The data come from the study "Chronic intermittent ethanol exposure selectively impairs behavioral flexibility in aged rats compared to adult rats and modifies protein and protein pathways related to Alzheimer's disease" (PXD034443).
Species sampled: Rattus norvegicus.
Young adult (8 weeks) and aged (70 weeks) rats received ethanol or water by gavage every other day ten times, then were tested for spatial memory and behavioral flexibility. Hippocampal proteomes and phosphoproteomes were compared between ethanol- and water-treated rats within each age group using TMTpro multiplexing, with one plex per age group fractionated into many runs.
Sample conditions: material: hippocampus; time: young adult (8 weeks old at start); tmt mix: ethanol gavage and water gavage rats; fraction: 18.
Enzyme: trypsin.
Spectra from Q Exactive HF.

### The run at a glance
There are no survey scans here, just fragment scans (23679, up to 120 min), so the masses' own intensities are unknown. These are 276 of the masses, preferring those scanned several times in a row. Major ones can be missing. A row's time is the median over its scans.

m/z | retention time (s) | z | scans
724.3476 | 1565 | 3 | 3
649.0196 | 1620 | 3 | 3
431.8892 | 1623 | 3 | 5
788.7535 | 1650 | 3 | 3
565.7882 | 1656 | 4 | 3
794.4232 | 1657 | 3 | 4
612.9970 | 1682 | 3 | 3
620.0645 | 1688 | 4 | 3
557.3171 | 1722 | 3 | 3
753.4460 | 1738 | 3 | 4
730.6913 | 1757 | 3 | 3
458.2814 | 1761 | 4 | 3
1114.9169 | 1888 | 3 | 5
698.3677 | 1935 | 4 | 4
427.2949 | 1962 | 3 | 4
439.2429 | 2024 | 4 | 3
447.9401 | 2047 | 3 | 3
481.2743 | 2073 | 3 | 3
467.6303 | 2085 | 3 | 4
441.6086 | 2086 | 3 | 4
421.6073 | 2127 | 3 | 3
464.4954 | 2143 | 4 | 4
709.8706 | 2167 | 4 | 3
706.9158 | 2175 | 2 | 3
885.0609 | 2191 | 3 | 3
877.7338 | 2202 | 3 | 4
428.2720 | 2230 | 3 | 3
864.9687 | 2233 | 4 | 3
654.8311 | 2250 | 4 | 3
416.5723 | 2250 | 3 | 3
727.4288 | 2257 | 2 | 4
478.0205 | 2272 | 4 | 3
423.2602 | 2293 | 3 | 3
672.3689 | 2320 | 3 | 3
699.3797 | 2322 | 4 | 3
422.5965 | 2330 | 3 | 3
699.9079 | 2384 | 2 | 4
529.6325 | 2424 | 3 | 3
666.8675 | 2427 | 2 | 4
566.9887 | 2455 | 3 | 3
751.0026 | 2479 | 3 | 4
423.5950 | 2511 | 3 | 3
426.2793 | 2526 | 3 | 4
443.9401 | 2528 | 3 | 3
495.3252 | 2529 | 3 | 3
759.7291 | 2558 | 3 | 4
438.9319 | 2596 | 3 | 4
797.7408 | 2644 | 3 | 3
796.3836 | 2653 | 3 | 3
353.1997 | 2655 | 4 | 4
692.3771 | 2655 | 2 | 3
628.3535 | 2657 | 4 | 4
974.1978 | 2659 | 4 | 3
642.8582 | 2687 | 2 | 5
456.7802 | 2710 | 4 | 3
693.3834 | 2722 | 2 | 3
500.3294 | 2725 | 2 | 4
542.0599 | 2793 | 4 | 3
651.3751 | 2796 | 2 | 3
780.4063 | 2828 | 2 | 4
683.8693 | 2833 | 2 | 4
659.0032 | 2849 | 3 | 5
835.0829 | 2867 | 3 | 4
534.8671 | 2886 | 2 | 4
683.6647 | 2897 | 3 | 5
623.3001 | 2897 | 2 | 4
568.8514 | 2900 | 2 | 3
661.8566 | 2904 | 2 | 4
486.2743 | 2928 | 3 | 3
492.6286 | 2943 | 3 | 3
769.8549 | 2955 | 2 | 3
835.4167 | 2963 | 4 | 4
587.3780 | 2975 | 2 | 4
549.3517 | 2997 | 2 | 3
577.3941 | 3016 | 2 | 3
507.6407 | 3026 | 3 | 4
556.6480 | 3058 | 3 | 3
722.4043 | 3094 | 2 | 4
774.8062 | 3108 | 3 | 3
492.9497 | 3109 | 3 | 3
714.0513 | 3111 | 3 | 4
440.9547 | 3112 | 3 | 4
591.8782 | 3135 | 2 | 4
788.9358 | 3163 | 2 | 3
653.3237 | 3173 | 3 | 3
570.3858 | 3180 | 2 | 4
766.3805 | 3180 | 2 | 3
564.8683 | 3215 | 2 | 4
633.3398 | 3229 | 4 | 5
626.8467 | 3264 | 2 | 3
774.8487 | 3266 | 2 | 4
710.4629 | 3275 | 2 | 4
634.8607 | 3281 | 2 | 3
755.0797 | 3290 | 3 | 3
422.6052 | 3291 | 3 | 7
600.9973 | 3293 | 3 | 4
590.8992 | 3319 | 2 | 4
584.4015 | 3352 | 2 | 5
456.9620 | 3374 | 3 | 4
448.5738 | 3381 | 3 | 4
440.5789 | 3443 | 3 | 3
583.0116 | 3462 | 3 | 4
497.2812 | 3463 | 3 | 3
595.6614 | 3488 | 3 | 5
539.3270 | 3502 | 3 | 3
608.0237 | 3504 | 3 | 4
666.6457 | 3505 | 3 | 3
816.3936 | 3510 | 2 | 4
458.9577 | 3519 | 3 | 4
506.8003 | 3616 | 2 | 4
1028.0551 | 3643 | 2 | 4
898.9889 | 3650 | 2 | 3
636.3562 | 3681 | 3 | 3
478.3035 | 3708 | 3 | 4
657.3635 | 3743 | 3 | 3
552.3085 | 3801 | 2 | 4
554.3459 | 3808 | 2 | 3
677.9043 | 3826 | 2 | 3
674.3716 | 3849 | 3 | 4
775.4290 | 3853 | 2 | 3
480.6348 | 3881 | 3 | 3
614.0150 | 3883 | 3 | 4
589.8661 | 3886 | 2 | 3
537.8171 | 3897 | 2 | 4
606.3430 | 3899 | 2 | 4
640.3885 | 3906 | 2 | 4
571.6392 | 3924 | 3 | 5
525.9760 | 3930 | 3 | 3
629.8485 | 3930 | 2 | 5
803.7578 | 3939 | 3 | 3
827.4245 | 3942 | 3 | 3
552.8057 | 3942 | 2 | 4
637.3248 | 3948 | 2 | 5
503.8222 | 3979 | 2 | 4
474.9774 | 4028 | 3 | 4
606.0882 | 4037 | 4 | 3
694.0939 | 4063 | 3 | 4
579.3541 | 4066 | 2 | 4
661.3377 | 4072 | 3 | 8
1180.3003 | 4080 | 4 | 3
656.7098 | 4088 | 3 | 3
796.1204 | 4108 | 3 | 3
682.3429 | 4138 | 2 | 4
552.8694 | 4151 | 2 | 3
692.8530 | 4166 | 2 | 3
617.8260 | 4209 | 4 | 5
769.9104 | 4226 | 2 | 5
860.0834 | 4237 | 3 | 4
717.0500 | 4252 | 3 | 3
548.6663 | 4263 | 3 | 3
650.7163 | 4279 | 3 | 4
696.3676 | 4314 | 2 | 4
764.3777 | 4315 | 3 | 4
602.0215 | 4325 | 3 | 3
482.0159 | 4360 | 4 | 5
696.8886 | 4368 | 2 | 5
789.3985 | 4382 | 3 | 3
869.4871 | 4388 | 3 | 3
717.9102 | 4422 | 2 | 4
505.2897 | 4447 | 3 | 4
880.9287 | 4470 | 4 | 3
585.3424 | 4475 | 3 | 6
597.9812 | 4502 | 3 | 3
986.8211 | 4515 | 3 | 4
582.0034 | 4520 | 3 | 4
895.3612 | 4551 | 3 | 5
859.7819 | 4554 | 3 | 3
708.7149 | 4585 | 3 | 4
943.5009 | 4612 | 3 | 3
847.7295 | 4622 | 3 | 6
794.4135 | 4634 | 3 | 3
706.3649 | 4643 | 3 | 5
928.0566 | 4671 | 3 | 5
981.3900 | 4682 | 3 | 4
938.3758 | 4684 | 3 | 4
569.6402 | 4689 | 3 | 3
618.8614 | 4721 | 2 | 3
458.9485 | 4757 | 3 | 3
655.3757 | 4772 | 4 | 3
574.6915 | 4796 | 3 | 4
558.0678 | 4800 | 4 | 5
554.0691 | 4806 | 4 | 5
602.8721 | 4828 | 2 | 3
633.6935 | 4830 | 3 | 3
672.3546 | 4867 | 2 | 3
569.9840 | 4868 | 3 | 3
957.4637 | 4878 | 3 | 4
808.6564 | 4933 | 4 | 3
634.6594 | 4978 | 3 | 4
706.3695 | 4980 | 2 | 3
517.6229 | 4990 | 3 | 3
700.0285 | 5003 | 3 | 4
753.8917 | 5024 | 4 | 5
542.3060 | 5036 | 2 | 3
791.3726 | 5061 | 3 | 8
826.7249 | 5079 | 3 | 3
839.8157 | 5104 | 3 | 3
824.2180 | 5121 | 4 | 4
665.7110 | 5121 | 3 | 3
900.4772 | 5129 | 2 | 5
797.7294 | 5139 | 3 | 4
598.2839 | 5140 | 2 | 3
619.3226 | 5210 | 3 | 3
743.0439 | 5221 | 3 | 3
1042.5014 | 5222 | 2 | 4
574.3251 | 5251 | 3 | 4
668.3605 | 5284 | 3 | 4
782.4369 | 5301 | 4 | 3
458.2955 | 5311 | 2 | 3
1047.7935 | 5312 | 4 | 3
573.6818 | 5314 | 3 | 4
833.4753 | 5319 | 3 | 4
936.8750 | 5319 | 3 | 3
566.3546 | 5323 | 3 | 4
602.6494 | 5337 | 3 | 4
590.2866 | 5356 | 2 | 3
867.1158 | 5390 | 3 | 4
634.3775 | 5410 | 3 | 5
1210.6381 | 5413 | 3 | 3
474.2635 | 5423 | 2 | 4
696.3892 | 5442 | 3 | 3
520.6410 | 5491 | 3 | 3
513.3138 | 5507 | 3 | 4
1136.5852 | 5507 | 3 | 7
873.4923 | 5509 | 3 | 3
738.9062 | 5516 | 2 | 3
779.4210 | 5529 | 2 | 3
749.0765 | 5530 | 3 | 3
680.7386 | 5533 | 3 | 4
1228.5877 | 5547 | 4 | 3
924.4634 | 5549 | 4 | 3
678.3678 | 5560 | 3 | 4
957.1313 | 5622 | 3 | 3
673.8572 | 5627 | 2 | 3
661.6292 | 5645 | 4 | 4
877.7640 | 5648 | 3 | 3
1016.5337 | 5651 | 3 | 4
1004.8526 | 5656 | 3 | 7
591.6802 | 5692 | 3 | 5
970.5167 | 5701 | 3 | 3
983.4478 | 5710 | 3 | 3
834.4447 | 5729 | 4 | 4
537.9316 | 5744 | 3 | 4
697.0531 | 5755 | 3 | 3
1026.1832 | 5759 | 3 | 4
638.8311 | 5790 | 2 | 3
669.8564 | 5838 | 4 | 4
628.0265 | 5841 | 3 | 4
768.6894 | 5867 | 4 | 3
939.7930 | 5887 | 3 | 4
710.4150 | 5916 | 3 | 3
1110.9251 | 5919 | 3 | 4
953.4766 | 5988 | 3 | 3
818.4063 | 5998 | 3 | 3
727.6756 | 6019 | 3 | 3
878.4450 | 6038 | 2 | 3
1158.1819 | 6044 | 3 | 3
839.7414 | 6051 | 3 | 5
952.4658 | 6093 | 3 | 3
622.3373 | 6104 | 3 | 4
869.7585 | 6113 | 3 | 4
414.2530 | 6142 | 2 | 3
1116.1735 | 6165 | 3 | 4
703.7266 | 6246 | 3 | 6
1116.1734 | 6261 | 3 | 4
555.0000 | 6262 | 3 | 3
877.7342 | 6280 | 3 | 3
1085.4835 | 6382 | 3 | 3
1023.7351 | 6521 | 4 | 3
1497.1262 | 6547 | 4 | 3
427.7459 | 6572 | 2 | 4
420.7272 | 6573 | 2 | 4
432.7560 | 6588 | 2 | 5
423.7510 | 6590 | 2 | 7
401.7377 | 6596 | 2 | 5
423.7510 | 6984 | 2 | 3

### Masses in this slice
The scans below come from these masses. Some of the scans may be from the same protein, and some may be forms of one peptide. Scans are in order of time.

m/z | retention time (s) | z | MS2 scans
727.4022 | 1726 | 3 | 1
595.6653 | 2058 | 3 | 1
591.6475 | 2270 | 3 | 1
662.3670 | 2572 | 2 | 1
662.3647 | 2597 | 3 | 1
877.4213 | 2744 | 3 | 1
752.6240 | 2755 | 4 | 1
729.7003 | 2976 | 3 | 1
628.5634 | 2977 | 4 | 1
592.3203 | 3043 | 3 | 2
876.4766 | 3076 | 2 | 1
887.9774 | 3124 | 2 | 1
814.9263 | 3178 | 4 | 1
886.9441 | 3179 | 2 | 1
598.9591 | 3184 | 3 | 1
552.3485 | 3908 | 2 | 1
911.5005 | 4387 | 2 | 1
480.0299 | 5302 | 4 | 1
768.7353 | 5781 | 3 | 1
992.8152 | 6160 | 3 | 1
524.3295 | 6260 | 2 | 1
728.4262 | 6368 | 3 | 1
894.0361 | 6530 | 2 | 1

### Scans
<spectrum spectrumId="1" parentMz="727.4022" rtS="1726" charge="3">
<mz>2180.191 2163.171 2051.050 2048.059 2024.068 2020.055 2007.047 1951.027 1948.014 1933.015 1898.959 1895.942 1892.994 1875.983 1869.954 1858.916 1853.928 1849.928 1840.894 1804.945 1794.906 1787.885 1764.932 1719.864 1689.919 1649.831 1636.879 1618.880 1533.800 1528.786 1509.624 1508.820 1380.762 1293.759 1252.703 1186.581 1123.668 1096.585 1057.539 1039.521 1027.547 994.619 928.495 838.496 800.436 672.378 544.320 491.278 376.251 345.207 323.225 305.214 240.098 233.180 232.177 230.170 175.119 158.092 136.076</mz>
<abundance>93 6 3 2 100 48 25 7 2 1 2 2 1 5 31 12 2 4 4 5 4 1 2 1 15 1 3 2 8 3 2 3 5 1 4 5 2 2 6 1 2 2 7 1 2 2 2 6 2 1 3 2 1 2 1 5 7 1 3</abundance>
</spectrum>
Labelled peaks:
175.119: y1+
544.320: y4+
672.378: y5+
800.436: y6+
928.495: y7+
1057.539: y8+
1186.581: y9+
1618.880: y10+
1689.919: y11+
1804.945: y12+
376.251: b1+
491.278: b2+
994.619: b4+
1123.668: b5+
1252.703: b6+
1380.762: b7+
1508.820: b8+
1636.879: b9+
1764.932: b10+
1892.994: b11+
158.092: y1-NH3+
1039.521: y8-H2O+
1875.983: b11-NH3+
2180.191: prec+
305.214: whole tag
Assignment: [TMTpro]-ADAK[TMTpro]EEQQQQQLR
P(correct): 0.99
Other possibilities: none in contention

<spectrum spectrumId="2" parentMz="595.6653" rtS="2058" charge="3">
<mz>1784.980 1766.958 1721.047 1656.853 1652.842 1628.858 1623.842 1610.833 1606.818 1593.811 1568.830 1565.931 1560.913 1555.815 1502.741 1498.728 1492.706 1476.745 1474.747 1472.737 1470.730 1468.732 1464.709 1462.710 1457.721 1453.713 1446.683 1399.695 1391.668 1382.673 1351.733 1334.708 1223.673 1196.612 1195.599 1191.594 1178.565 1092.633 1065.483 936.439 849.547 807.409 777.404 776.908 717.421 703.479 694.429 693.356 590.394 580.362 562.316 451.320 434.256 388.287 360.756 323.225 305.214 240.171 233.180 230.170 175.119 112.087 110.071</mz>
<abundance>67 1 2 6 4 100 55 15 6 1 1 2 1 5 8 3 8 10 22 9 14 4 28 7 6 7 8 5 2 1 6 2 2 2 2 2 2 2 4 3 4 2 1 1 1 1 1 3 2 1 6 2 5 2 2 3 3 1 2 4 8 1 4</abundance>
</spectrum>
Labelled peaks:
175.119: y1+
360.756: y3++
849.547: y4+
1092.633: y6+
1223.673: y7+
1351.733: y8+
434.256: b1+
562.316: b2+
693.356: b3+
936.439: b5+
1065.483: b6+
1178.565: b7+
590.394: y2-NH3+
703.479: y3-NH3+
1334.708: y8-NH3+
1784.980: prec+
112.087: immonium R-NH3
305.214: whole tag
Assignment: [TMTpro]-EQMNEELK[TMTpro]R
P(correct): 0.90
Other possibilities: none in contention

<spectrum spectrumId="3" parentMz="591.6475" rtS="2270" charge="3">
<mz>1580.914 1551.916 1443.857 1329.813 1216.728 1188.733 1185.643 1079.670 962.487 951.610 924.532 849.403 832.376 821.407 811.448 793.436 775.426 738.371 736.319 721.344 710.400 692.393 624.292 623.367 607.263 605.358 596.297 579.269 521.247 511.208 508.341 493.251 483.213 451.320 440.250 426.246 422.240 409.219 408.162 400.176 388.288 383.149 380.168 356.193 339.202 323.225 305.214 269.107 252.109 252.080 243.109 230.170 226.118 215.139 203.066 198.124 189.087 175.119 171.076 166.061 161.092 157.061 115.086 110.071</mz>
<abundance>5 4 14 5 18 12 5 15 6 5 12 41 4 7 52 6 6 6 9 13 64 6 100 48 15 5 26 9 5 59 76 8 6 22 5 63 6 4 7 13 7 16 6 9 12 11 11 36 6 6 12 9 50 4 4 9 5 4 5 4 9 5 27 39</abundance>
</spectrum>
Labelled peaks:
451.320: y1+
508.341: y2+
623.367: y3+
710.400: y4+
811.448: y5+
924.532: y6+
269.107: b2+
383.149: b3+
511.208: b4+
624.292: b5+
721.344: b6+
849.403: b7+
962.487: b8+
605.358: y3-H2O+
692.393: y4-H2O+
793.436: y5-H2O+
607.263: b5-NH3+
832.376: b7-NH3+
483.213: a4+
596.297: a5+
821.407: a7+
161.092: internal TS-CO
171.076: internal TS-H2O
189.087: internal TS
198.124: internal PQ-CO
203.066: internal SD
215.139: internal IT
226.118: internal PQ
243.109: internal NQ
252.109: internal HN
339.202: internal QIP
356.193: internal NQI
380.168: internal HNQ
440.250: internal PQIT
493.251: internal HNQI
110.071: immonium H
305.214: whole tag
Assignment: MHNQIPQITSDGK[TMTpro]
P(correct): 0.99
Other possibilities: none in contention

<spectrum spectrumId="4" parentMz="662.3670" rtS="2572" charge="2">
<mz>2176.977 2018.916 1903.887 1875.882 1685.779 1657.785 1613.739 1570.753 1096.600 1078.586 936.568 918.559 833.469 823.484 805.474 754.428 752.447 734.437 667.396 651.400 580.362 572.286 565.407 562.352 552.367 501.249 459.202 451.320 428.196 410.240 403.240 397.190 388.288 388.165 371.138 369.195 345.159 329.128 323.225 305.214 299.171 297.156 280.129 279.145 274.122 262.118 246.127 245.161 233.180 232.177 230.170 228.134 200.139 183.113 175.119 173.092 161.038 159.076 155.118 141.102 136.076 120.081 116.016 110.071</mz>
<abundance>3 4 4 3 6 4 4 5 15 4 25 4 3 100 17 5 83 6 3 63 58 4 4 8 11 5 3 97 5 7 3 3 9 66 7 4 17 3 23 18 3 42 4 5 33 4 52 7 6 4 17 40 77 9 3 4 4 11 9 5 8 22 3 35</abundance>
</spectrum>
Labelled peaks:
451.320: y1+
580.362: y2+
651.400: y3+
752.447: y4+
823.484: y5+
936.568: y6+
1096.600: y7+
228.134: b2+
388.165: b3+
501.249: b4+
572.286: b5+
562.352: y2-H2O+
734.437: y4-H2O+
805.474: y5-H2O+
403.240: y5-H2O++
918.559: y6-H2O+
1078.586: y7-H2O+
371.138: b3-NH3+
200.139: a2+
173.092: internal AT
246.127: internal IC[Carbamidomethyl]-CO
274.122: internal IC[Carbamidomethyl]
345.159: internal C[Carbamidomethyl]IA
305.214: whole tag
Assignment: NIC[Carbamidomethyl]IATAEK[TMTpro]
P(correct): 0.99
Other possibilities: none in contention

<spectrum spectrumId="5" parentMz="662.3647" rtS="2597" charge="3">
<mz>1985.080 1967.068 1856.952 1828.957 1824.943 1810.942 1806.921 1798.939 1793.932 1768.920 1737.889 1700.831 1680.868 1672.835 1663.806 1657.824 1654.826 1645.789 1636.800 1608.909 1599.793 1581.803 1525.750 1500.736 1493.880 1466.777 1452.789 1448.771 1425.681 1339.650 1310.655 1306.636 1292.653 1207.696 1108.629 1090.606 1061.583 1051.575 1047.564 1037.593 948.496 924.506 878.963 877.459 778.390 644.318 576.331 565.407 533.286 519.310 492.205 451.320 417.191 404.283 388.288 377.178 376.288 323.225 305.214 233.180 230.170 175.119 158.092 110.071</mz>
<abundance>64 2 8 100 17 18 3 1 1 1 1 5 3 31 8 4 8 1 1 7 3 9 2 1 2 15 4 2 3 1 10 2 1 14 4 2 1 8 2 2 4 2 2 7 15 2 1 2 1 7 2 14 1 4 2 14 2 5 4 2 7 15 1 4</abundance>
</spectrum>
Labelled peaks:
175.119: y1+
377.178: y3+
492.205: y4+
924.506: y5+
1037.593: y6+
1108.629: y7+
1207.696: y8+
1466.777: y11+
1581.803: y12+
404.283: b1+
519.310: b2+
576.331: b3+
778.390: b5+
877.459: b6+
948.496: b7+
1061.583: b8+
1493.880: b9+
1608.909: b10+
158.092: y1-NH3+
1448.771: y11-H2O+
1793.932: b12-NH3+
376.288: a1+
1985.080: prec+
305.214: whole tag
Assignment: [TMTpro]-VDGSDVALK[TMTpro]DSDR
P(correct): 0.99
Other possibilities: none in contention

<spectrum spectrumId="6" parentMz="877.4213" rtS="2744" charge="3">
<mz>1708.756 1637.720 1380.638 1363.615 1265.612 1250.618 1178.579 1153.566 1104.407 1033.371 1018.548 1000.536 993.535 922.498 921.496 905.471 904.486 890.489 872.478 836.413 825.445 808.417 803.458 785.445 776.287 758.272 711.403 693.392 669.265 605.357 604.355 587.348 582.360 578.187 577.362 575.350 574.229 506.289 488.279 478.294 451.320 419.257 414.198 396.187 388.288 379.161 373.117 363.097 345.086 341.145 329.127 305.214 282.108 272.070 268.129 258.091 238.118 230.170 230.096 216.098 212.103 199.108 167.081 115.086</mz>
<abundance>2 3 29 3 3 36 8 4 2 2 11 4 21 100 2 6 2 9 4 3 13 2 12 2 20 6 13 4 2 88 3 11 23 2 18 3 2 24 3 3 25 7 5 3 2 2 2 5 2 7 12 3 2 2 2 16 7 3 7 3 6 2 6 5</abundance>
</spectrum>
Labelled peaks:
451.320: y1+
582.360: y2+
711.403: y3+
825.445: y4+
922.498: y5+
993.535: y6+
1153.566: y7+
1250.618: y8+
419.257: b1+
506.289: b2+
605.357: b3+
803.458: b5+
890.489: b6+
1018.548: b7+
1178.579: b8+
1265.612: b9+
1380.638: b10+
1637.720: b12+
1708.756: b13+
693.392: y3-H2O+
808.417: y4-NH3+
904.486: y5-H2O+
905.471: y5-NH3+
488.279: b2-H2O+
587.348: b3-H2O+
785.445: b5-H2O+
872.478: b6-H2O+
1000.536: b7-H2O+
1363.615: b10-NH3+
478.294: a2+
577.362: a3+
199.108: internal PT
212.103: internal PN
216.098: internal SQ
230.096: internal PC[Carbamidomethyl]-CO
258.091: internal PC[Carbamidomethyl]
329.127: internal PC[Carbamidomethyl]A
341.145: internal PNE
345.086: internal C[Carbamidomethyl]SD-H2O
363.097: internal C[Carbamidomethyl]SD
373.117: internal DPC[Carbamidomethyl]
414.198: internal PTSQ
574.229: internal PTSQC[Carbamidomethyl]
669.265: internal PC[Carbamidomethyl]APNE
305.214: whole tag
Assignment: [TMTpro]-NSVPTSQC[Carbamidomethyl]SDPC[Carbamidomethyl]APNEMK[TMTpro]
P(correct): 0.99
Other possibilities: none in contention

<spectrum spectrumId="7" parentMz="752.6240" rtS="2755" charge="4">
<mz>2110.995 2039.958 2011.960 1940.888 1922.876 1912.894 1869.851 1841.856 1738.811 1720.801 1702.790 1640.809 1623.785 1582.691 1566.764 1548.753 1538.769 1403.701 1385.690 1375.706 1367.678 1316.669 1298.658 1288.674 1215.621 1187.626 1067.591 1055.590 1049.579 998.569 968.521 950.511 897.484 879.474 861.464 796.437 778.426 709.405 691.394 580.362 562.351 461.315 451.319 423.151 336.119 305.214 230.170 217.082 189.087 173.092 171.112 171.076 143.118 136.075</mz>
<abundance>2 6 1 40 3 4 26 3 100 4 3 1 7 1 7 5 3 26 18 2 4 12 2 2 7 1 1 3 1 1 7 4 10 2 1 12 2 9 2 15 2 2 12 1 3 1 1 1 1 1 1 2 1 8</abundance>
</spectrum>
Labelled peaks:
451.319: y1+
580.362: y2+
709.405: y3+
796.437: y4+
897.484: y5+
968.521: y6+
1067.591: y7+
461.315: b1+
998.569: b7+
1055.590: b8+
1215.621: b9+
1316.669: b10+
1403.701: b11+
1566.764: b12+
1623.785: b13+
1738.811: b14+
1869.851: b15+
1940.888: b16+
2039.958: b17+
2110.995: b18+
562.351: y2-H2O+
691.394: y3-H2O+
778.426: y4-H2O+
879.474: y5-H2O+
950.511: y6-H2O+
1049.579: y7-H2O+
1367.678: y10-NH3+
1298.658: b10-H2O+
1385.690: b11-H2O+
1548.753: b12-H2O+
1720.801: b14-H2O+
1922.876: b16-H2O+
1187.626: a9+
1288.674: a10+
1375.706: a11+
1538.769: a12+
1841.856: a15+
1912.894: a16+
2011.960: a17+
143.118: internal AV-CO
171.076: internal TS-H2O
171.112: internal AV
173.092: internal AT
189.087: internal TS
217.082: internal SE
336.119: internal YGD
423.151: internal SYGD
136.075: immonium Y
305.214: whole tag
Assignment: [TMTpro]-RPGPSQAGC[Carbamidomethyl]TSYGDMAVATSEEK[TMTpro]
P(correct): 0.99
Other possibilities: none in contention

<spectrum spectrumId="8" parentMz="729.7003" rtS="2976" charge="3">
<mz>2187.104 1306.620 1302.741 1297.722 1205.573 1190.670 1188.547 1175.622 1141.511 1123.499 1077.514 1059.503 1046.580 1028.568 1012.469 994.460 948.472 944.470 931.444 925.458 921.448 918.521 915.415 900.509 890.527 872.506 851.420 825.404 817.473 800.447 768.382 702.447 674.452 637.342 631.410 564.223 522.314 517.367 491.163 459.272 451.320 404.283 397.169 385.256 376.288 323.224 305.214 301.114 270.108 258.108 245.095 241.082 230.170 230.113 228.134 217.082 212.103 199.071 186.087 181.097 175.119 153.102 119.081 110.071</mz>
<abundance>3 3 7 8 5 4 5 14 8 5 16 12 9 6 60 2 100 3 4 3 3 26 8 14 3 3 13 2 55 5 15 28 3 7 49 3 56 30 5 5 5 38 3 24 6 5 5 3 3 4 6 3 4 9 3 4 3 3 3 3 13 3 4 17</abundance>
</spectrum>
Labelled peaks:
175.119: y1+
385.256: y3+
522.314: y4+
637.342: y5+
768.382: y6+
915.415: y7+
1012.469: y8+
1141.511: y9+
404.283: b1+
517.367: b2+
631.410: b3+
702.447: b4+
817.473: b5+
918.521: b6+
1046.580: b7+
1175.622: b8+
851.420: y7-CH4SO+
948.472: y8-CH4SO+
994.460: y8-H2O+
1077.514: y9-CH4SO+
1123.499: y9-H2O+
1205.573: y10-CH4SO+
1306.620: y11-CH4SO+
800.447: b5-NH3+
900.509: b6-H2O+
1028.568: b7-H2O+
376.288: a1+
674.452: a4+
890.527: a6+
186.087: internal NA
199.071: internal DT-H2O
212.103: internal TQ-H2O
217.082: internal DT
228.134: internal LN
230.113: internal TQ
245.095: internal PM[Oxidation]
258.108: internal QE
301.114: internal NAD
491.163: internal PM[Oxidation]MD
110.071: immonium H
305.214: whole tag
Assignment: [TMTpro]-VLNADTQEPM[Oxidation]MDHPLR
P(correct): 0.95
Other possibilities: none in contention

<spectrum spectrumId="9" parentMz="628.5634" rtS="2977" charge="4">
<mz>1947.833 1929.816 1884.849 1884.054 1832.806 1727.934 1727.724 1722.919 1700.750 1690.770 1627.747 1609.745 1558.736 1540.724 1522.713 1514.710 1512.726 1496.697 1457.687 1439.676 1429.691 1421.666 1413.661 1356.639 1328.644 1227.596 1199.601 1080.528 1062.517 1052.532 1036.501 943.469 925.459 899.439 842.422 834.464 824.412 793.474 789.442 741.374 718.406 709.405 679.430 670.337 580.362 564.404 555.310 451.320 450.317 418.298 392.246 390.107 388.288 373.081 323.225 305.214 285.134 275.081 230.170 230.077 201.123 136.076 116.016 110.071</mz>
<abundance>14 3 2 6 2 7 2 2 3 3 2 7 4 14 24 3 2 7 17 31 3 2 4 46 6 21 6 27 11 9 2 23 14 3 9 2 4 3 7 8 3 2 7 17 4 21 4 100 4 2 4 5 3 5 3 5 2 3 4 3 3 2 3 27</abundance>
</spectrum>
Labelled peaks:
451.320: y1+
564.404: y2+
679.430: y3+
793.474: y4+
392.246: b1+
555.310: b2+
670.337: b3+
741.374: b4+
842.422: b5+
943.469: b6+
1080.528: b7+
1227.596: b8+
1356.639: b9+
1457.687: b10+
1558.736: b11+
1832.806: b13+
1947.833: b14+
824.412: b5-H2O+
925.459: b6-H2O+
1062.517: b7-H2O+
1439.676: b10-H2O+
1540.724: b11-H2O+
1700.750: b12-H2O+
1929.816: b14-H2O+
1052.532: a7+
1199.601: a8+
1328.644: a9+
1429.691: a10+
230.077: internal ND
275.081: internal C[Carbamidomethyl]N
285.134: internal HF
390.107: internal C[Carbamidomethyl]ND
110.071: immonium H
136.076: immonium Y
305.214: whole tag
Assignment: [TMTpro]-SYDATTHFETTC[Carbamidomethyl]NDIK[TMTpro]
P(correct): 0.99
Other possibilities: none in contention

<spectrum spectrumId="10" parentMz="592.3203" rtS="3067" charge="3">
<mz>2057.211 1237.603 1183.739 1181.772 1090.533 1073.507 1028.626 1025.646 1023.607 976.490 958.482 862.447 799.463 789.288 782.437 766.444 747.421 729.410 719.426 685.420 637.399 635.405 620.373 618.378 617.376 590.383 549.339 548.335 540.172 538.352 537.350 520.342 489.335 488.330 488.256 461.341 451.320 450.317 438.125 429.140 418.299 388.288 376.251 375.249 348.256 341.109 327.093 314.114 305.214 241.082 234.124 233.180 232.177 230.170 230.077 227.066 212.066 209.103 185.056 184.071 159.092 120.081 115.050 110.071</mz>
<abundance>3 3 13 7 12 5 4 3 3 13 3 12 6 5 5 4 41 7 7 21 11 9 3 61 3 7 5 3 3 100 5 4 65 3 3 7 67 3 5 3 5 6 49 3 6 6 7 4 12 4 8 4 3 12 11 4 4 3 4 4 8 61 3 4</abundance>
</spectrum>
Labelled peaks:
451.320: y1+
538.352: y2+
685.420: y3+
799.463: y4+
376.251: b1+
489.335: b2+
618.378: b3+
747.421: b4+
862.447: b5+
976.490: b6+
1090.533: b7+
1237.603: b8+
520.342: y2-H2O+
782.437: y4-NH3+
729.410: b4-H2O+
958.482: b6-H2O+
1073.507: b7-NH3+
348.256: a1+
461.341: a2+
590.383: a3+
719.426: a4+
230.077: internal N[Deamidated]N
120.081: immonium F
305.214: whole tag
Assignment: [TMTpro]-AIEEN[Deamidated]NNFSK[TMTpro]
P(correct): 0.95
Other possibilities: [TMTpro]-AIEENN[Deamidated]NFSK[TMTpro] (0.05)
The doubt is over which residue is modified.

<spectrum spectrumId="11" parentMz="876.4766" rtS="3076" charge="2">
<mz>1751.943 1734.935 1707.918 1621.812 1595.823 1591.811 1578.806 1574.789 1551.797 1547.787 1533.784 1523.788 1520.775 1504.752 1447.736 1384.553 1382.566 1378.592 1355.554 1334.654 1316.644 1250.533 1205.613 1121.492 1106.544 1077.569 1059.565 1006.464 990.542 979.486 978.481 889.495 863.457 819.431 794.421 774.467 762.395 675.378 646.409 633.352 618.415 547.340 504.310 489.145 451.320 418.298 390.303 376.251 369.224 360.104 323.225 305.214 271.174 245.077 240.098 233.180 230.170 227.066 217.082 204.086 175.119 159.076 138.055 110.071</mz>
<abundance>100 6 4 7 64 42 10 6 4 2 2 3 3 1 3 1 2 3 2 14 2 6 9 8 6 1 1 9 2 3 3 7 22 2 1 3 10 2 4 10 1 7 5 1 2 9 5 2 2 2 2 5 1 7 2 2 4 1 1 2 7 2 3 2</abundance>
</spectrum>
Labelled peaks:
175.119: y1+
675.378: y7+
863.457: y9+
978.481: y10+
1106.544: y11+
1205.613: y12+
1334.654: y13+
418.298: b1+
547.340: b2+
646.409: b3+
774.467: b4+
889.495: b5+
990.542: b6+
1077.569: b7+
271.174: y2-NH3+
1316.644: y13-H2O+
1059.565: b7-H2O+
390.303: a1+
618.415: a3+
1751.943: prec+
305.214: whole tag
979.486: y10+ 13C
Assignment: [TMTpro]-IEVQDTSGGTTALR
P(correct): 0.99
Other possibilities: none in contention

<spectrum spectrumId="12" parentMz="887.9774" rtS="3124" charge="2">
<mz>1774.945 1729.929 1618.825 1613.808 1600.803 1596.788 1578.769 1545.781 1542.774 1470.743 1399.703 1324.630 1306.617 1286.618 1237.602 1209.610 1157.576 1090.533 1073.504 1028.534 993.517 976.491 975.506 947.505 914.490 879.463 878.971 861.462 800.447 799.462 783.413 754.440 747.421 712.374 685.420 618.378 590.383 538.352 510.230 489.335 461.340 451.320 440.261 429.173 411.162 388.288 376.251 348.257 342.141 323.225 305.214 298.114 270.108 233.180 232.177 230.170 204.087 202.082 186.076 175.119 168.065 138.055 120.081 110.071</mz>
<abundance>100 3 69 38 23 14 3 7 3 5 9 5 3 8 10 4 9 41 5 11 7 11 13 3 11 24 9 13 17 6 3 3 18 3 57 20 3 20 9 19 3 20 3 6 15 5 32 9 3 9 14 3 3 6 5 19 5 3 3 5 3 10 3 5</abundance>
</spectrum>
The same neutral mass as scan 10, at another charge. A modification may sit on another residue here, which would move the fragments between the two sites. The peaks in common include scan 10's b2+, b3+, b4+, b7+, b8+, y1+, y2+ and y3+.
Labelled peaks:
451.320: y1+
538.352: y2+
685.420: y3+
800.447: y4+
914.490: y5+
1028.534: y6+
1157.576: y7+
1286.618: y8+
1399.703: y9+
376.251: b1+
489.335: b2+
618.378: b3+
747.421: b4+
861.462: b5+
975.506: b6+
1090.533: b7+
1237.602: b8+
1324.630: b9+
783.413: y4-NH3+
1073.504: b7-NH3+
1306.617: b9-H2O+
348.257: a1+
461.340: a2+
590.383: a3+
947.505: a6+
1209.610: a8+
878.971: prec-H2O++
879.463: prec-NH3++
1774.945: prec+
120.081: immonium F
305.214: whole tag
Assignment: [TMTpro]-AIEENNN[Deamidated]FSK[TMTpro]
P(correct): 0.90
Other possibilities: none in contention

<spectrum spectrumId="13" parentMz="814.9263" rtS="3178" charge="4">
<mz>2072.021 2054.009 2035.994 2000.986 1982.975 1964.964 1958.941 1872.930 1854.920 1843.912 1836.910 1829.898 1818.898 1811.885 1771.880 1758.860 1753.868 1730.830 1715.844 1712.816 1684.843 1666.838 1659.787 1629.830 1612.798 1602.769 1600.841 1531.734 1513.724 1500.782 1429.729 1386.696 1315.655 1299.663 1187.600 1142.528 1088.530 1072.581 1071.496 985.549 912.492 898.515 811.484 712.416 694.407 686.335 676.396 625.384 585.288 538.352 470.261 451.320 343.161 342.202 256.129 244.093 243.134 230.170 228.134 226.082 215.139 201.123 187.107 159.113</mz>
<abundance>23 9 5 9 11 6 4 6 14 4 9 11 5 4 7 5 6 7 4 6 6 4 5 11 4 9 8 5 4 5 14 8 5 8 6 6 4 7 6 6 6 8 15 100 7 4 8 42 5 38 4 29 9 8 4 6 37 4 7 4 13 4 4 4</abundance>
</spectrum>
Labelled peaks:
451.320: y1+
538.352: y2+
625.384: y3+
712.416: y4+
811.484: y5+
898.515: y6+
985.549: y7+
1072.581: y8+
243.134: b2+
342.202: b3+
470.261: b4+
585.288: b5+
686.335: b6+
1429.729: b14+
1684.843: b17+
1771.880: b18+
1872.930: b19+
2000.986: b20+
2072.021: b21+
694.407: y4-H2O+
1071.496: b11-H2O+
1142.528: b12-H2O+
1666.838: b17-H2O+
1753.868: b18-H2O+
1854.920: b19-H2O+
1982.975: b20-H2O+
2054.009: b21-H2O+
215.139: a2+
159.113: internal SV-CO
187.107: internal SV
201.123: internal LS
228.134: internal VQ
244.093: internal QD
256.129: internal PSA
343.161: internal VQD
Assignment: IEVQDTSGGTTALRPSASTQALSSSVSSSK[TMTpro]
P(correct): 0.99
Other possibilities: none in contention

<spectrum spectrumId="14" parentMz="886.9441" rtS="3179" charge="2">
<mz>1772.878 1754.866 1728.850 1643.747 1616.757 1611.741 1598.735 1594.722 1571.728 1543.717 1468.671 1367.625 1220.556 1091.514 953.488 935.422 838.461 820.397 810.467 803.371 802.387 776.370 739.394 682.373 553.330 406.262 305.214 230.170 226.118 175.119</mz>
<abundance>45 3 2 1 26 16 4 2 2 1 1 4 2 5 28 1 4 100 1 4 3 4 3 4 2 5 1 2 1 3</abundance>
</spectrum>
Labelled peaks:
175.119: y1+
820.397: y7+
935.422: y8+
1091.514: y10+
1220.556: y11+
1367.625: y12+
406.262: b1+
553.330: b2+
682.373: b3+
739.394: b4+
838.461: b5+
953.488: b6+
802.387: y7-H2O+
803.371: y7-NH3+
810.467: a5+
1772.878: prec+
226.118: internal PQ
305.214: whole tag
Assignment: [TMTpro]-TFEGVDPQTTSMR
P(correct): 0.99
Other possibilities: none in contention

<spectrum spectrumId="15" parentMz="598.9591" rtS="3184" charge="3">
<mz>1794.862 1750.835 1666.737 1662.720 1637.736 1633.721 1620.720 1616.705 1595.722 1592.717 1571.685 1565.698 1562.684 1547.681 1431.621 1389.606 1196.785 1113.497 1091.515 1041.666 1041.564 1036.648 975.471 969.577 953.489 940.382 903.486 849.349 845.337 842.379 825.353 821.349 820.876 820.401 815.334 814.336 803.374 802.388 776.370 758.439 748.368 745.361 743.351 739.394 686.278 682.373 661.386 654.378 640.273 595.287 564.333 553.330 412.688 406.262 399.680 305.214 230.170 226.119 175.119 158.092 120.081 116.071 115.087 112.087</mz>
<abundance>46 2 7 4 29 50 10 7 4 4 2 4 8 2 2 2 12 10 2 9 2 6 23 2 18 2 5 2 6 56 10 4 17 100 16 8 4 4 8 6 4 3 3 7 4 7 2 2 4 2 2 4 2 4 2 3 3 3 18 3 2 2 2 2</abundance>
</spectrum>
Against scan 14, this peptide measures about 21.98 Da heavier. Shared peaks include that scan's b1+, b2+, b3+, b4+, y1+ and y7+. Shifted by that mass: scan 14's b6+ to 975.471, y10+ to 1113.497, y12+ to 1389.606.
Labelled peaks:
175.119: y1+
595.287: y5+
820.401: y7+
1113.497: y10+
1389.606: y12+
406.262: b1+
553.330: b2+
682.373: b3+
739.394: b4+
975.471: b6+
158.092: y1-NH3+
802.388: y7-H2O+
803.374: y7-NH3+
940.382: y8-NH3+
654.378: a3+
1794.862: prec+
112.087: immonium R-NH3
120.081: immonium F
305.214: whole tag
Assignment: [TMTpro]-TFEGVDPQTTSMR with a sodium ion in place of a proton (+21.982 Da); the site is not settled
P(correct): 0.90
Other possibilities: none in contention

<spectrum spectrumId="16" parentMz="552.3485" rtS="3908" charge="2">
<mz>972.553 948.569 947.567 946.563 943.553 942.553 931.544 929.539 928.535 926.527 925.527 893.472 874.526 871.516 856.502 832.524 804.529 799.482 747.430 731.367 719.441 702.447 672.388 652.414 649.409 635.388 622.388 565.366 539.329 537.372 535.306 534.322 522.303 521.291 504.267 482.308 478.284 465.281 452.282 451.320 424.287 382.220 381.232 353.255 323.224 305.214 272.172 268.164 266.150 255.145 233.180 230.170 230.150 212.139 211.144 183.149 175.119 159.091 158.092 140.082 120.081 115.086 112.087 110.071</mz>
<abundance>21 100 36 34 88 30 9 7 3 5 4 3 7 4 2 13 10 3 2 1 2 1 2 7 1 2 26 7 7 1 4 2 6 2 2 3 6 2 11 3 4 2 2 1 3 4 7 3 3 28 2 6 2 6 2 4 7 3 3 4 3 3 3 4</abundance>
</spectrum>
Labelled peaks:
175.119: y1+
272.172: y2+
482.308: y4+
539.329: y5+
652.414: y6+
452.282: b1+
565.366: b2+
622.388: b3+
719.441: b4+
832.524: b5+
158.092: y1-NH3+
255.145: y2-NH3+
465.281: y4-NH3+
522.303: y5-NH3+
635.388: y6-NH3+
424.287: a1+
537.372: a2+
804.529: a5+
268.164: internal IGP
112.087: immonium R-NH3
120.081: immonium F
305.214: whole tag
Assignment: [TMTpro]-FIGPLPR
P(correct): 0.99
Other possibilities: none in contention

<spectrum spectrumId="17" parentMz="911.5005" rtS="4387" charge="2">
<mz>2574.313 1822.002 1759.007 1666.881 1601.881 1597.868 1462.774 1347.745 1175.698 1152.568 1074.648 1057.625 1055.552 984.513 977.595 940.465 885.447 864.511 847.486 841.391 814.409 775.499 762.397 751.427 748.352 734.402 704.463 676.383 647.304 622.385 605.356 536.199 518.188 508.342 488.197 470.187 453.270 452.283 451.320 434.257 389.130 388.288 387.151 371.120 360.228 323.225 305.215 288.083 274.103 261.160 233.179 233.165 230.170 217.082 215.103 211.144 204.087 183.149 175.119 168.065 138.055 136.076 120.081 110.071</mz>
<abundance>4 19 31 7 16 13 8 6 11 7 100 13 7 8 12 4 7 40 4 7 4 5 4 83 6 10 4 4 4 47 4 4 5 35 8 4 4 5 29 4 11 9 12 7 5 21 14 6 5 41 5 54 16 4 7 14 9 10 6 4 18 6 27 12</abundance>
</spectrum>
Labelled peaks:
451.320: y1+
508.342: y2+
622.385: y3+
751.427: y4+
864.511: y5+
977.595: y6+
1074.648: y7+
1175.698: y8+
1347.745: y10+
1462.774: y11+
261.160: b2+
360.228: b3+
647.304: b6+
748.352: b7+
605.356: y3-NH3+
734.402: y4-NH3+
847.486: y5-NH3+
1057.625: y7-NH3+
233.165: a2+
1822.002: prec+
183.149: internal PL-CO
211.144: internal PL
215.103: internal VD
217.082: internal DT
274.103: internal GDT
288.083: internal DGD
387.151: internal VDGD
389.130: internal DGDT
453.270: internal PLIE
120.081: immonium F
305.215: whole tag
Assignment: FIVDGDTPLIENGK[TMTpro]
P(correct): 0.99
Other possibilities: none in contention

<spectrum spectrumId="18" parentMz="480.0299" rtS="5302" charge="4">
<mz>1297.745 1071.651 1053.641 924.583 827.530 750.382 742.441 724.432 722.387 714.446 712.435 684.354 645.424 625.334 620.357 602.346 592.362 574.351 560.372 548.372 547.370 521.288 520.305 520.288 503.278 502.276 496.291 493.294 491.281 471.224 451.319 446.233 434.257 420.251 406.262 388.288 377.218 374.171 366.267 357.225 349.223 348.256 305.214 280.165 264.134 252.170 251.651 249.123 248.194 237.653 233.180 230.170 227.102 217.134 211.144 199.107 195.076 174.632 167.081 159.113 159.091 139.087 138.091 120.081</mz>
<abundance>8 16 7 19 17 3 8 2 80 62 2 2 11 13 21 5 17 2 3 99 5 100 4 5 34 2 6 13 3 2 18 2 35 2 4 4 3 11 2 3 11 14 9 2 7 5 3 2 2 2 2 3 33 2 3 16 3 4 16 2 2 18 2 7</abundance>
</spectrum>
Labelled peaks:
451.319: y1+
548.372: y2+
645.424: y3+
714.446: y4+
827.530: y5+
924.583: y6+
1071.651: y7+
1297.745: y9+
434.257: b1+
521.288: b2+
620.357: b3+
1053.641: y7-H2O+
503.278: b2-H2O+
602.346: b3-H2O+
406.262: a1+
493.294: a2+
592.362: a3+
139.087: internal S[Dehydrated]P-CO
167.081: internal S[Dehydrated]P
199.107: internal PE-CO
211.144: internal PL
227.102: internal PE
264.134: internal S[Dehydrated]PP
280.165: internal PLS[Dehydrated]
374.171: internal PEF
377.218: internal PLS[Dehydrated]P
471.224: internal PEFP
120.081: immonium F
305.214: whole tag
Assignment: [TMTpro]-ESVPEFPLS[Dehydrated]PPK[TMTpro]
P(correct): 0.90
Other possibilities: none in contention

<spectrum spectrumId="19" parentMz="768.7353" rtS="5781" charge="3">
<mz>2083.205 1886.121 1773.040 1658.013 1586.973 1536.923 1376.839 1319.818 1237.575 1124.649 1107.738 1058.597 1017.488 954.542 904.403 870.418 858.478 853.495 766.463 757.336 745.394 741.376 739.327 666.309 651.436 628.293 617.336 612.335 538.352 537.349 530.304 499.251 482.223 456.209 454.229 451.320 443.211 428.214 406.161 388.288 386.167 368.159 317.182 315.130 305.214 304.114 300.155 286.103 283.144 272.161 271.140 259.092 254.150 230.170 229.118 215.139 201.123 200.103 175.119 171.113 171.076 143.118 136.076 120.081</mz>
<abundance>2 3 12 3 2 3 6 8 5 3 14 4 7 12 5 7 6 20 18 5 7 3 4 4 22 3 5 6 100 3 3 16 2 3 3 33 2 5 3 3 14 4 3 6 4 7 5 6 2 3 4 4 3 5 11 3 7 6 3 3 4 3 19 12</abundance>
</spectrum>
Labelled peaks:
451.320: y1+
538.352: y2+
651.436: y3+
766.463: y4+
853.495: y5+
954.542: y6+
1124.649: y8+
229.118: b2+
300.155: b3+
428.214: b4+
499.251: b5+
612.335: b6+
741.376: b7+
870.418: b8+
1017.488: b9+
1237.575: b11+
482.223: b5-NH3+
201.123: a2+
272.161: a3+
143.118: internal GL-CO
171.113: internal GL
200.103: internal AQ
215.139: internal LT
259.092: internal EE
271.140: internal AQA
286.103: internal TSD-H2O
304.114: internal TSD
315.130: internal DAQ
368.159: internal FYG
386.167: internal DAQA
406.161: internal EEF
443.211: internal AIEE
120.081: immonium F
136.076: immonium Y
305.214: whole tag
Assignment: IDAQAIEEFYGLTSDISK[TMTpro]
P(correct): 0.99
Other possibilities: none in contention

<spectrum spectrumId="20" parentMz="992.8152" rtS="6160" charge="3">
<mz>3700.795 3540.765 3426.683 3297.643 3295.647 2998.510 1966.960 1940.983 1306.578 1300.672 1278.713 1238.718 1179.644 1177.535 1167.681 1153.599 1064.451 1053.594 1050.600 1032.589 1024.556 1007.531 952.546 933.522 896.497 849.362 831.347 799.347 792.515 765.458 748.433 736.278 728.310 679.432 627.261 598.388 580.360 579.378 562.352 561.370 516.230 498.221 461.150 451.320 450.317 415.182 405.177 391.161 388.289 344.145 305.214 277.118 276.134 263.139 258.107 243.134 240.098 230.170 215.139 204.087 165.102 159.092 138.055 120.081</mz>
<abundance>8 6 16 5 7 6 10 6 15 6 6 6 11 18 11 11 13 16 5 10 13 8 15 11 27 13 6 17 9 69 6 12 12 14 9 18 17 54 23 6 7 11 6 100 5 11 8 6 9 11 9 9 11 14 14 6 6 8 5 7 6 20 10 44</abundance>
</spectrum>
Labelled peaks:
451.320: y1+
579.378: y2+
765.458: y3+
896.497: y4+
1024.556: y5+
1153.599: y6+
1300.672: y7+
276.134: b2+
391.161: b3+
736.278: b6+
849.362: b7+
1064.451: b9+
1177.535: b10+
1306.578: b11+
561.370: y2-H2O+
562.352: y2-NH3+
748.433: y3-NH3+
1007.531: y5-NH3+
831.347: b7-H2O+
215.139: internal IT
240.098: internal EQ-H2O
243.134: internal EI
258.107: internal EQ
277.118: internal FE
405.177: internal FEQ
461.150: internal DSEE
120.081: immonium F
159.092: immonium W
305.214: whole tag
Assignment: FQDSEEITNIELADAFEQMWQK[TMTpro]
P(correct): 0.99
Other possibilities: none in contention

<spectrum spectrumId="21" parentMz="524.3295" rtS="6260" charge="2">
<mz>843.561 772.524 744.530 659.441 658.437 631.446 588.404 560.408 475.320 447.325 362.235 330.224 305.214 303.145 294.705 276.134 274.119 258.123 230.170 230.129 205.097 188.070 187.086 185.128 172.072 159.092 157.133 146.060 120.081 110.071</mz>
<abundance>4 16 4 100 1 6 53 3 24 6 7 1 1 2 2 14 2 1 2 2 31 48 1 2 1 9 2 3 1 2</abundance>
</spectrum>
Labelled peaks:
205.097: y1+
276.134: y2+
362.235: b1+
475.320: b2+
588.404: b3+
659.441: b4+
772.524: b5+
843.561: b6+
187.086: y1-H2O+
258.123: y2-H2O+
447.325: a2+
560.408: a3+
631.446: a4+
744.530: a5+
157.133: internal LA-CO
185.128: internal LA
159.092: immonium W
305.214: whole tag
Assignment: [TMTpro]-GILAIAW
P(correct): 0.99
Other possibilities: none in contention

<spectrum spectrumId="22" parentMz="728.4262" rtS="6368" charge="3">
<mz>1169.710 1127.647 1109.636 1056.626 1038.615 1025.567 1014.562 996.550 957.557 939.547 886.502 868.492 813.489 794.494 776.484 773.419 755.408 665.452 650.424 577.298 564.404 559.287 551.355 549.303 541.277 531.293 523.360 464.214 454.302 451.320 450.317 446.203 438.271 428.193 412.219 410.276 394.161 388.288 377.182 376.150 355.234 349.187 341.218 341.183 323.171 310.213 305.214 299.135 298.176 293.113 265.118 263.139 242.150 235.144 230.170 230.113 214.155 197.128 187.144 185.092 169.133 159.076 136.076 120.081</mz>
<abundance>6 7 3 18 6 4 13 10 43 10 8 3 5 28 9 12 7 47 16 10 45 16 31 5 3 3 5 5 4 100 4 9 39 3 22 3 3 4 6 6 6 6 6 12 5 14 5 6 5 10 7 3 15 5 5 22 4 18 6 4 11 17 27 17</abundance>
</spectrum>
Labelled peaks:
451.320: y1+
564.404: y2+
665.452: y3+
794.494: y4+
957.557: y5+
1056.626: y6+
1169.710: y7+
159.076: b2+
230.113: b3+
377.182: b4+
464.214: b5+
577.298: b6+
773.419: b8+
886.502: b9+
1014.562: b10+
1127.647: b11+
776.484: y4-H2O+
939.547: y5-H2O+
1038.615: y6-H2O+
446.203: b5-H2O+
559.287: b6-H2O+
755.408: b8-H2O+
868.492: b9-H2O+
996.550: b10-H2O+
1109.636: b11-H2O+
349.187: a4+
549.303: a6+
169.133: internal PV-CO
197.128: internal PV
214.155: internal IQ-CO
235.144: internal VY-CO
242.150: internal IQ
263.139: internal VY
265.118: internal YE-CO
293.113: internal YE
298.176: internal SIP
310.213: internal IPV
341.218: internal VIQ
355.234: internal IQI
376.150: internal YET-H2O
394.161: internal YET
438.271: internal PVIQ
454.302: internal VIQI
551.355: internal PVIQI
650.424: internal PVIQIV
120.081: immonium F
136.076: immonium Y
305.214: whole tag
Assignment: TGAFSIPVIQIVYETLK[TMTpro]
P(correct): 0.99
Other possibilities: none in contention

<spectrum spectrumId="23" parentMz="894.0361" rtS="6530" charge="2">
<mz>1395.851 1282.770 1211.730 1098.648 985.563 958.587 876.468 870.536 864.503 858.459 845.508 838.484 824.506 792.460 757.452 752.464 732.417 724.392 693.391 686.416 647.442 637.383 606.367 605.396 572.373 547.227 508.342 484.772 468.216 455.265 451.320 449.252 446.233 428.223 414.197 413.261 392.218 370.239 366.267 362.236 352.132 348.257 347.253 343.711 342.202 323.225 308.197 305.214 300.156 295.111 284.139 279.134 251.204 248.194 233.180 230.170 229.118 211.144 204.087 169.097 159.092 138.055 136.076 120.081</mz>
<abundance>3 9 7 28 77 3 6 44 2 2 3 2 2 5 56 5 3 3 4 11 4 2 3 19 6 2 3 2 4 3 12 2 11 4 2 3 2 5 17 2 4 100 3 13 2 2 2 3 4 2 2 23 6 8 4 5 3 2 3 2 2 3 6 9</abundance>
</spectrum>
Labelled peaks:
279.134: y2+
392.218: y3+
362.236: b1+
572.373: b3+
686.416: b4+
757.452: b5+
870.536: b6+
985.563: b7+
1098.648: b8+
1211.730: b9+
1282.770: b10+
1395.851: b11+
211.144: internal PL
229.118: internal ID
300.156: internal AID
342.202: internal IDL
414.197: internal NAID
136.076: immonium Y
305.214: whole tag
Assignment: [TMTpro]-GPLNAIDLLAILPY
P(correct): 0.99
Other possibilities: none in contention

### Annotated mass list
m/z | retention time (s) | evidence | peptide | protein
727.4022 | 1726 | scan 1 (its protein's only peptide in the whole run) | [TMTpro]-ADAK[TMTpro]EEQQQQQLR | Olig1 (rests on one peptide)
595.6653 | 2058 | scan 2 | [TMTpro]-EQMNEELK[TMTpro]R | Kcnb1
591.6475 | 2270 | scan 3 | MHNQIPQITSDGK[TMTpro] | Ddx1
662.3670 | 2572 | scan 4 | NIC[Carbamidomethyl]IATAEK[TMTpro] | Grm3
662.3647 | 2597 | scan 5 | [TMTpro]-VDGSDVALK[TMTpro]DSDR | Sec31a
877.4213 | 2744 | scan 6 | [TMTpro]-NSVPTSQC[Carbamidomethyl]SDPC[Carbamidomethyl]APNEMK[TMTpro] | Grm3
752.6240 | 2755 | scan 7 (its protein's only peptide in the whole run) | [TMTpro]-RPGPSQAGC[Carbamidomethyl]TSYGDMAVATSEEK[TMTpro] | Arhgap32 (rests on one peptide)
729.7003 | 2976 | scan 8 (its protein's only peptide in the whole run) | [TMTpro]-VLNADTQEPM[Oxidation]MDHPLR | Apba1 (rests on one peptide)
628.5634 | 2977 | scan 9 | [TMTpro]-SYDATTHFETTC[Carbamidomethyl]NDIK[TMTpro] | Gdi1
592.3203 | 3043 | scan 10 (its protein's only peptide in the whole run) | [TMTpro]-AIEEN[Deamidated]NNFSK[TMTpro] (site uncertain) | Stmn1 (or a close relative) (rests on one peptide)
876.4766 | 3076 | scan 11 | [TMTpro]-IEVQDTSGGTTALR | Ddb1
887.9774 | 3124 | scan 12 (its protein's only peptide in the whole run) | [TMTpro]-AIEENNN[Deamidated]FSK[TMTpro] | Stmn1 (or a close relative) (rests on one peptide)
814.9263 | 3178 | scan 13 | IEVQDTSGGTTALRPSASTQALSSSVSSSK[TMTpro] | Ddb1
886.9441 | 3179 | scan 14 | [TMTpro]-TFEGVDPQTTSMR | Gdi1
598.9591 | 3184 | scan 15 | [TMTpro]-TFEGVDPQTTSMR plus a sodium ion in place of a proton (+21.982 Da), site not determined | Gdi1
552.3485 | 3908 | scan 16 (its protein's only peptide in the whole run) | [TMTpro]-FIGPLPR | Usp47 (rests on one peptide)
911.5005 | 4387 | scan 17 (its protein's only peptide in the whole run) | FIVDGDTPLIENGK[TMTpro] | Myo1d (rests on one peptide)
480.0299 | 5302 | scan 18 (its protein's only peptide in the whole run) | [TMTpro]-ESVPEFPLS[Dehydrated]PPK[TMTpro] | Stmn1 (rests on one peptide)
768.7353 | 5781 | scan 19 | IDAQAIEEFYGLTSDISK[TMTpro] | Usp46 (or a close relative)
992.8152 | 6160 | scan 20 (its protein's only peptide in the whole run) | FQDSEEITNIELADAFEQMWQK[TMTpro] | Pigk (rests on one peptide)
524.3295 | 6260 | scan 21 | [TMTpro]-GILAIAW | Sec31a
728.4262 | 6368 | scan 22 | TGAFSIPVIQIVYETLK[TMTpro] | Ddx1
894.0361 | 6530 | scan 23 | [TMTpro]-GPLNAIDLLAILPY | Kcnb1

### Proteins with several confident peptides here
- Scans 2 and 23: 2 peptides of Potassium voltage-gated channel subfamily B member 1 (Kcnb1, P15387). These scans cover residues 142-150 and 260-273 of its 857 residues.
- Scans 3 and 22: 2 peptides of ATP-dependent RNA helicase DDX1 (Ddx1, Q641Y8). These scans cover residues 53-69 and 387-399 of its 740 residues.
- Scans 4 and 6: 2 peptides of Metabotropic glutamate receptor 3 (Grm3, P31422). These scans cover residues 238-246 and 502-519 of its 879 residues.
- Scans 5 and 21: 2 peptides of Protein transport protein Sec31A (Sec31a, Q9Z2Q1). These scans cover residues 262-268 and 510-522 of its 1249 residues.
- Scans 9, 14 and 15: 2 peptides of Rab GDP dissociation inhibitor alpha (Gdi1, P50398). These scans cover residues 157-169 and 403-418 of its 447 residues.
- Scans 10, 12 and 18: 2 peptides of Stathmin (Stmn1, P13668). These scans cover residues 30-41 and 86-95 of its 149 residues. 1 of the peptides could also come from a close relative.
- Scans 11 and 13: 2 peptides of DNA damage-binding protein 1 (Ddb1, Q9ESW0). These scans cover residues 740-769 of its 1140 residues.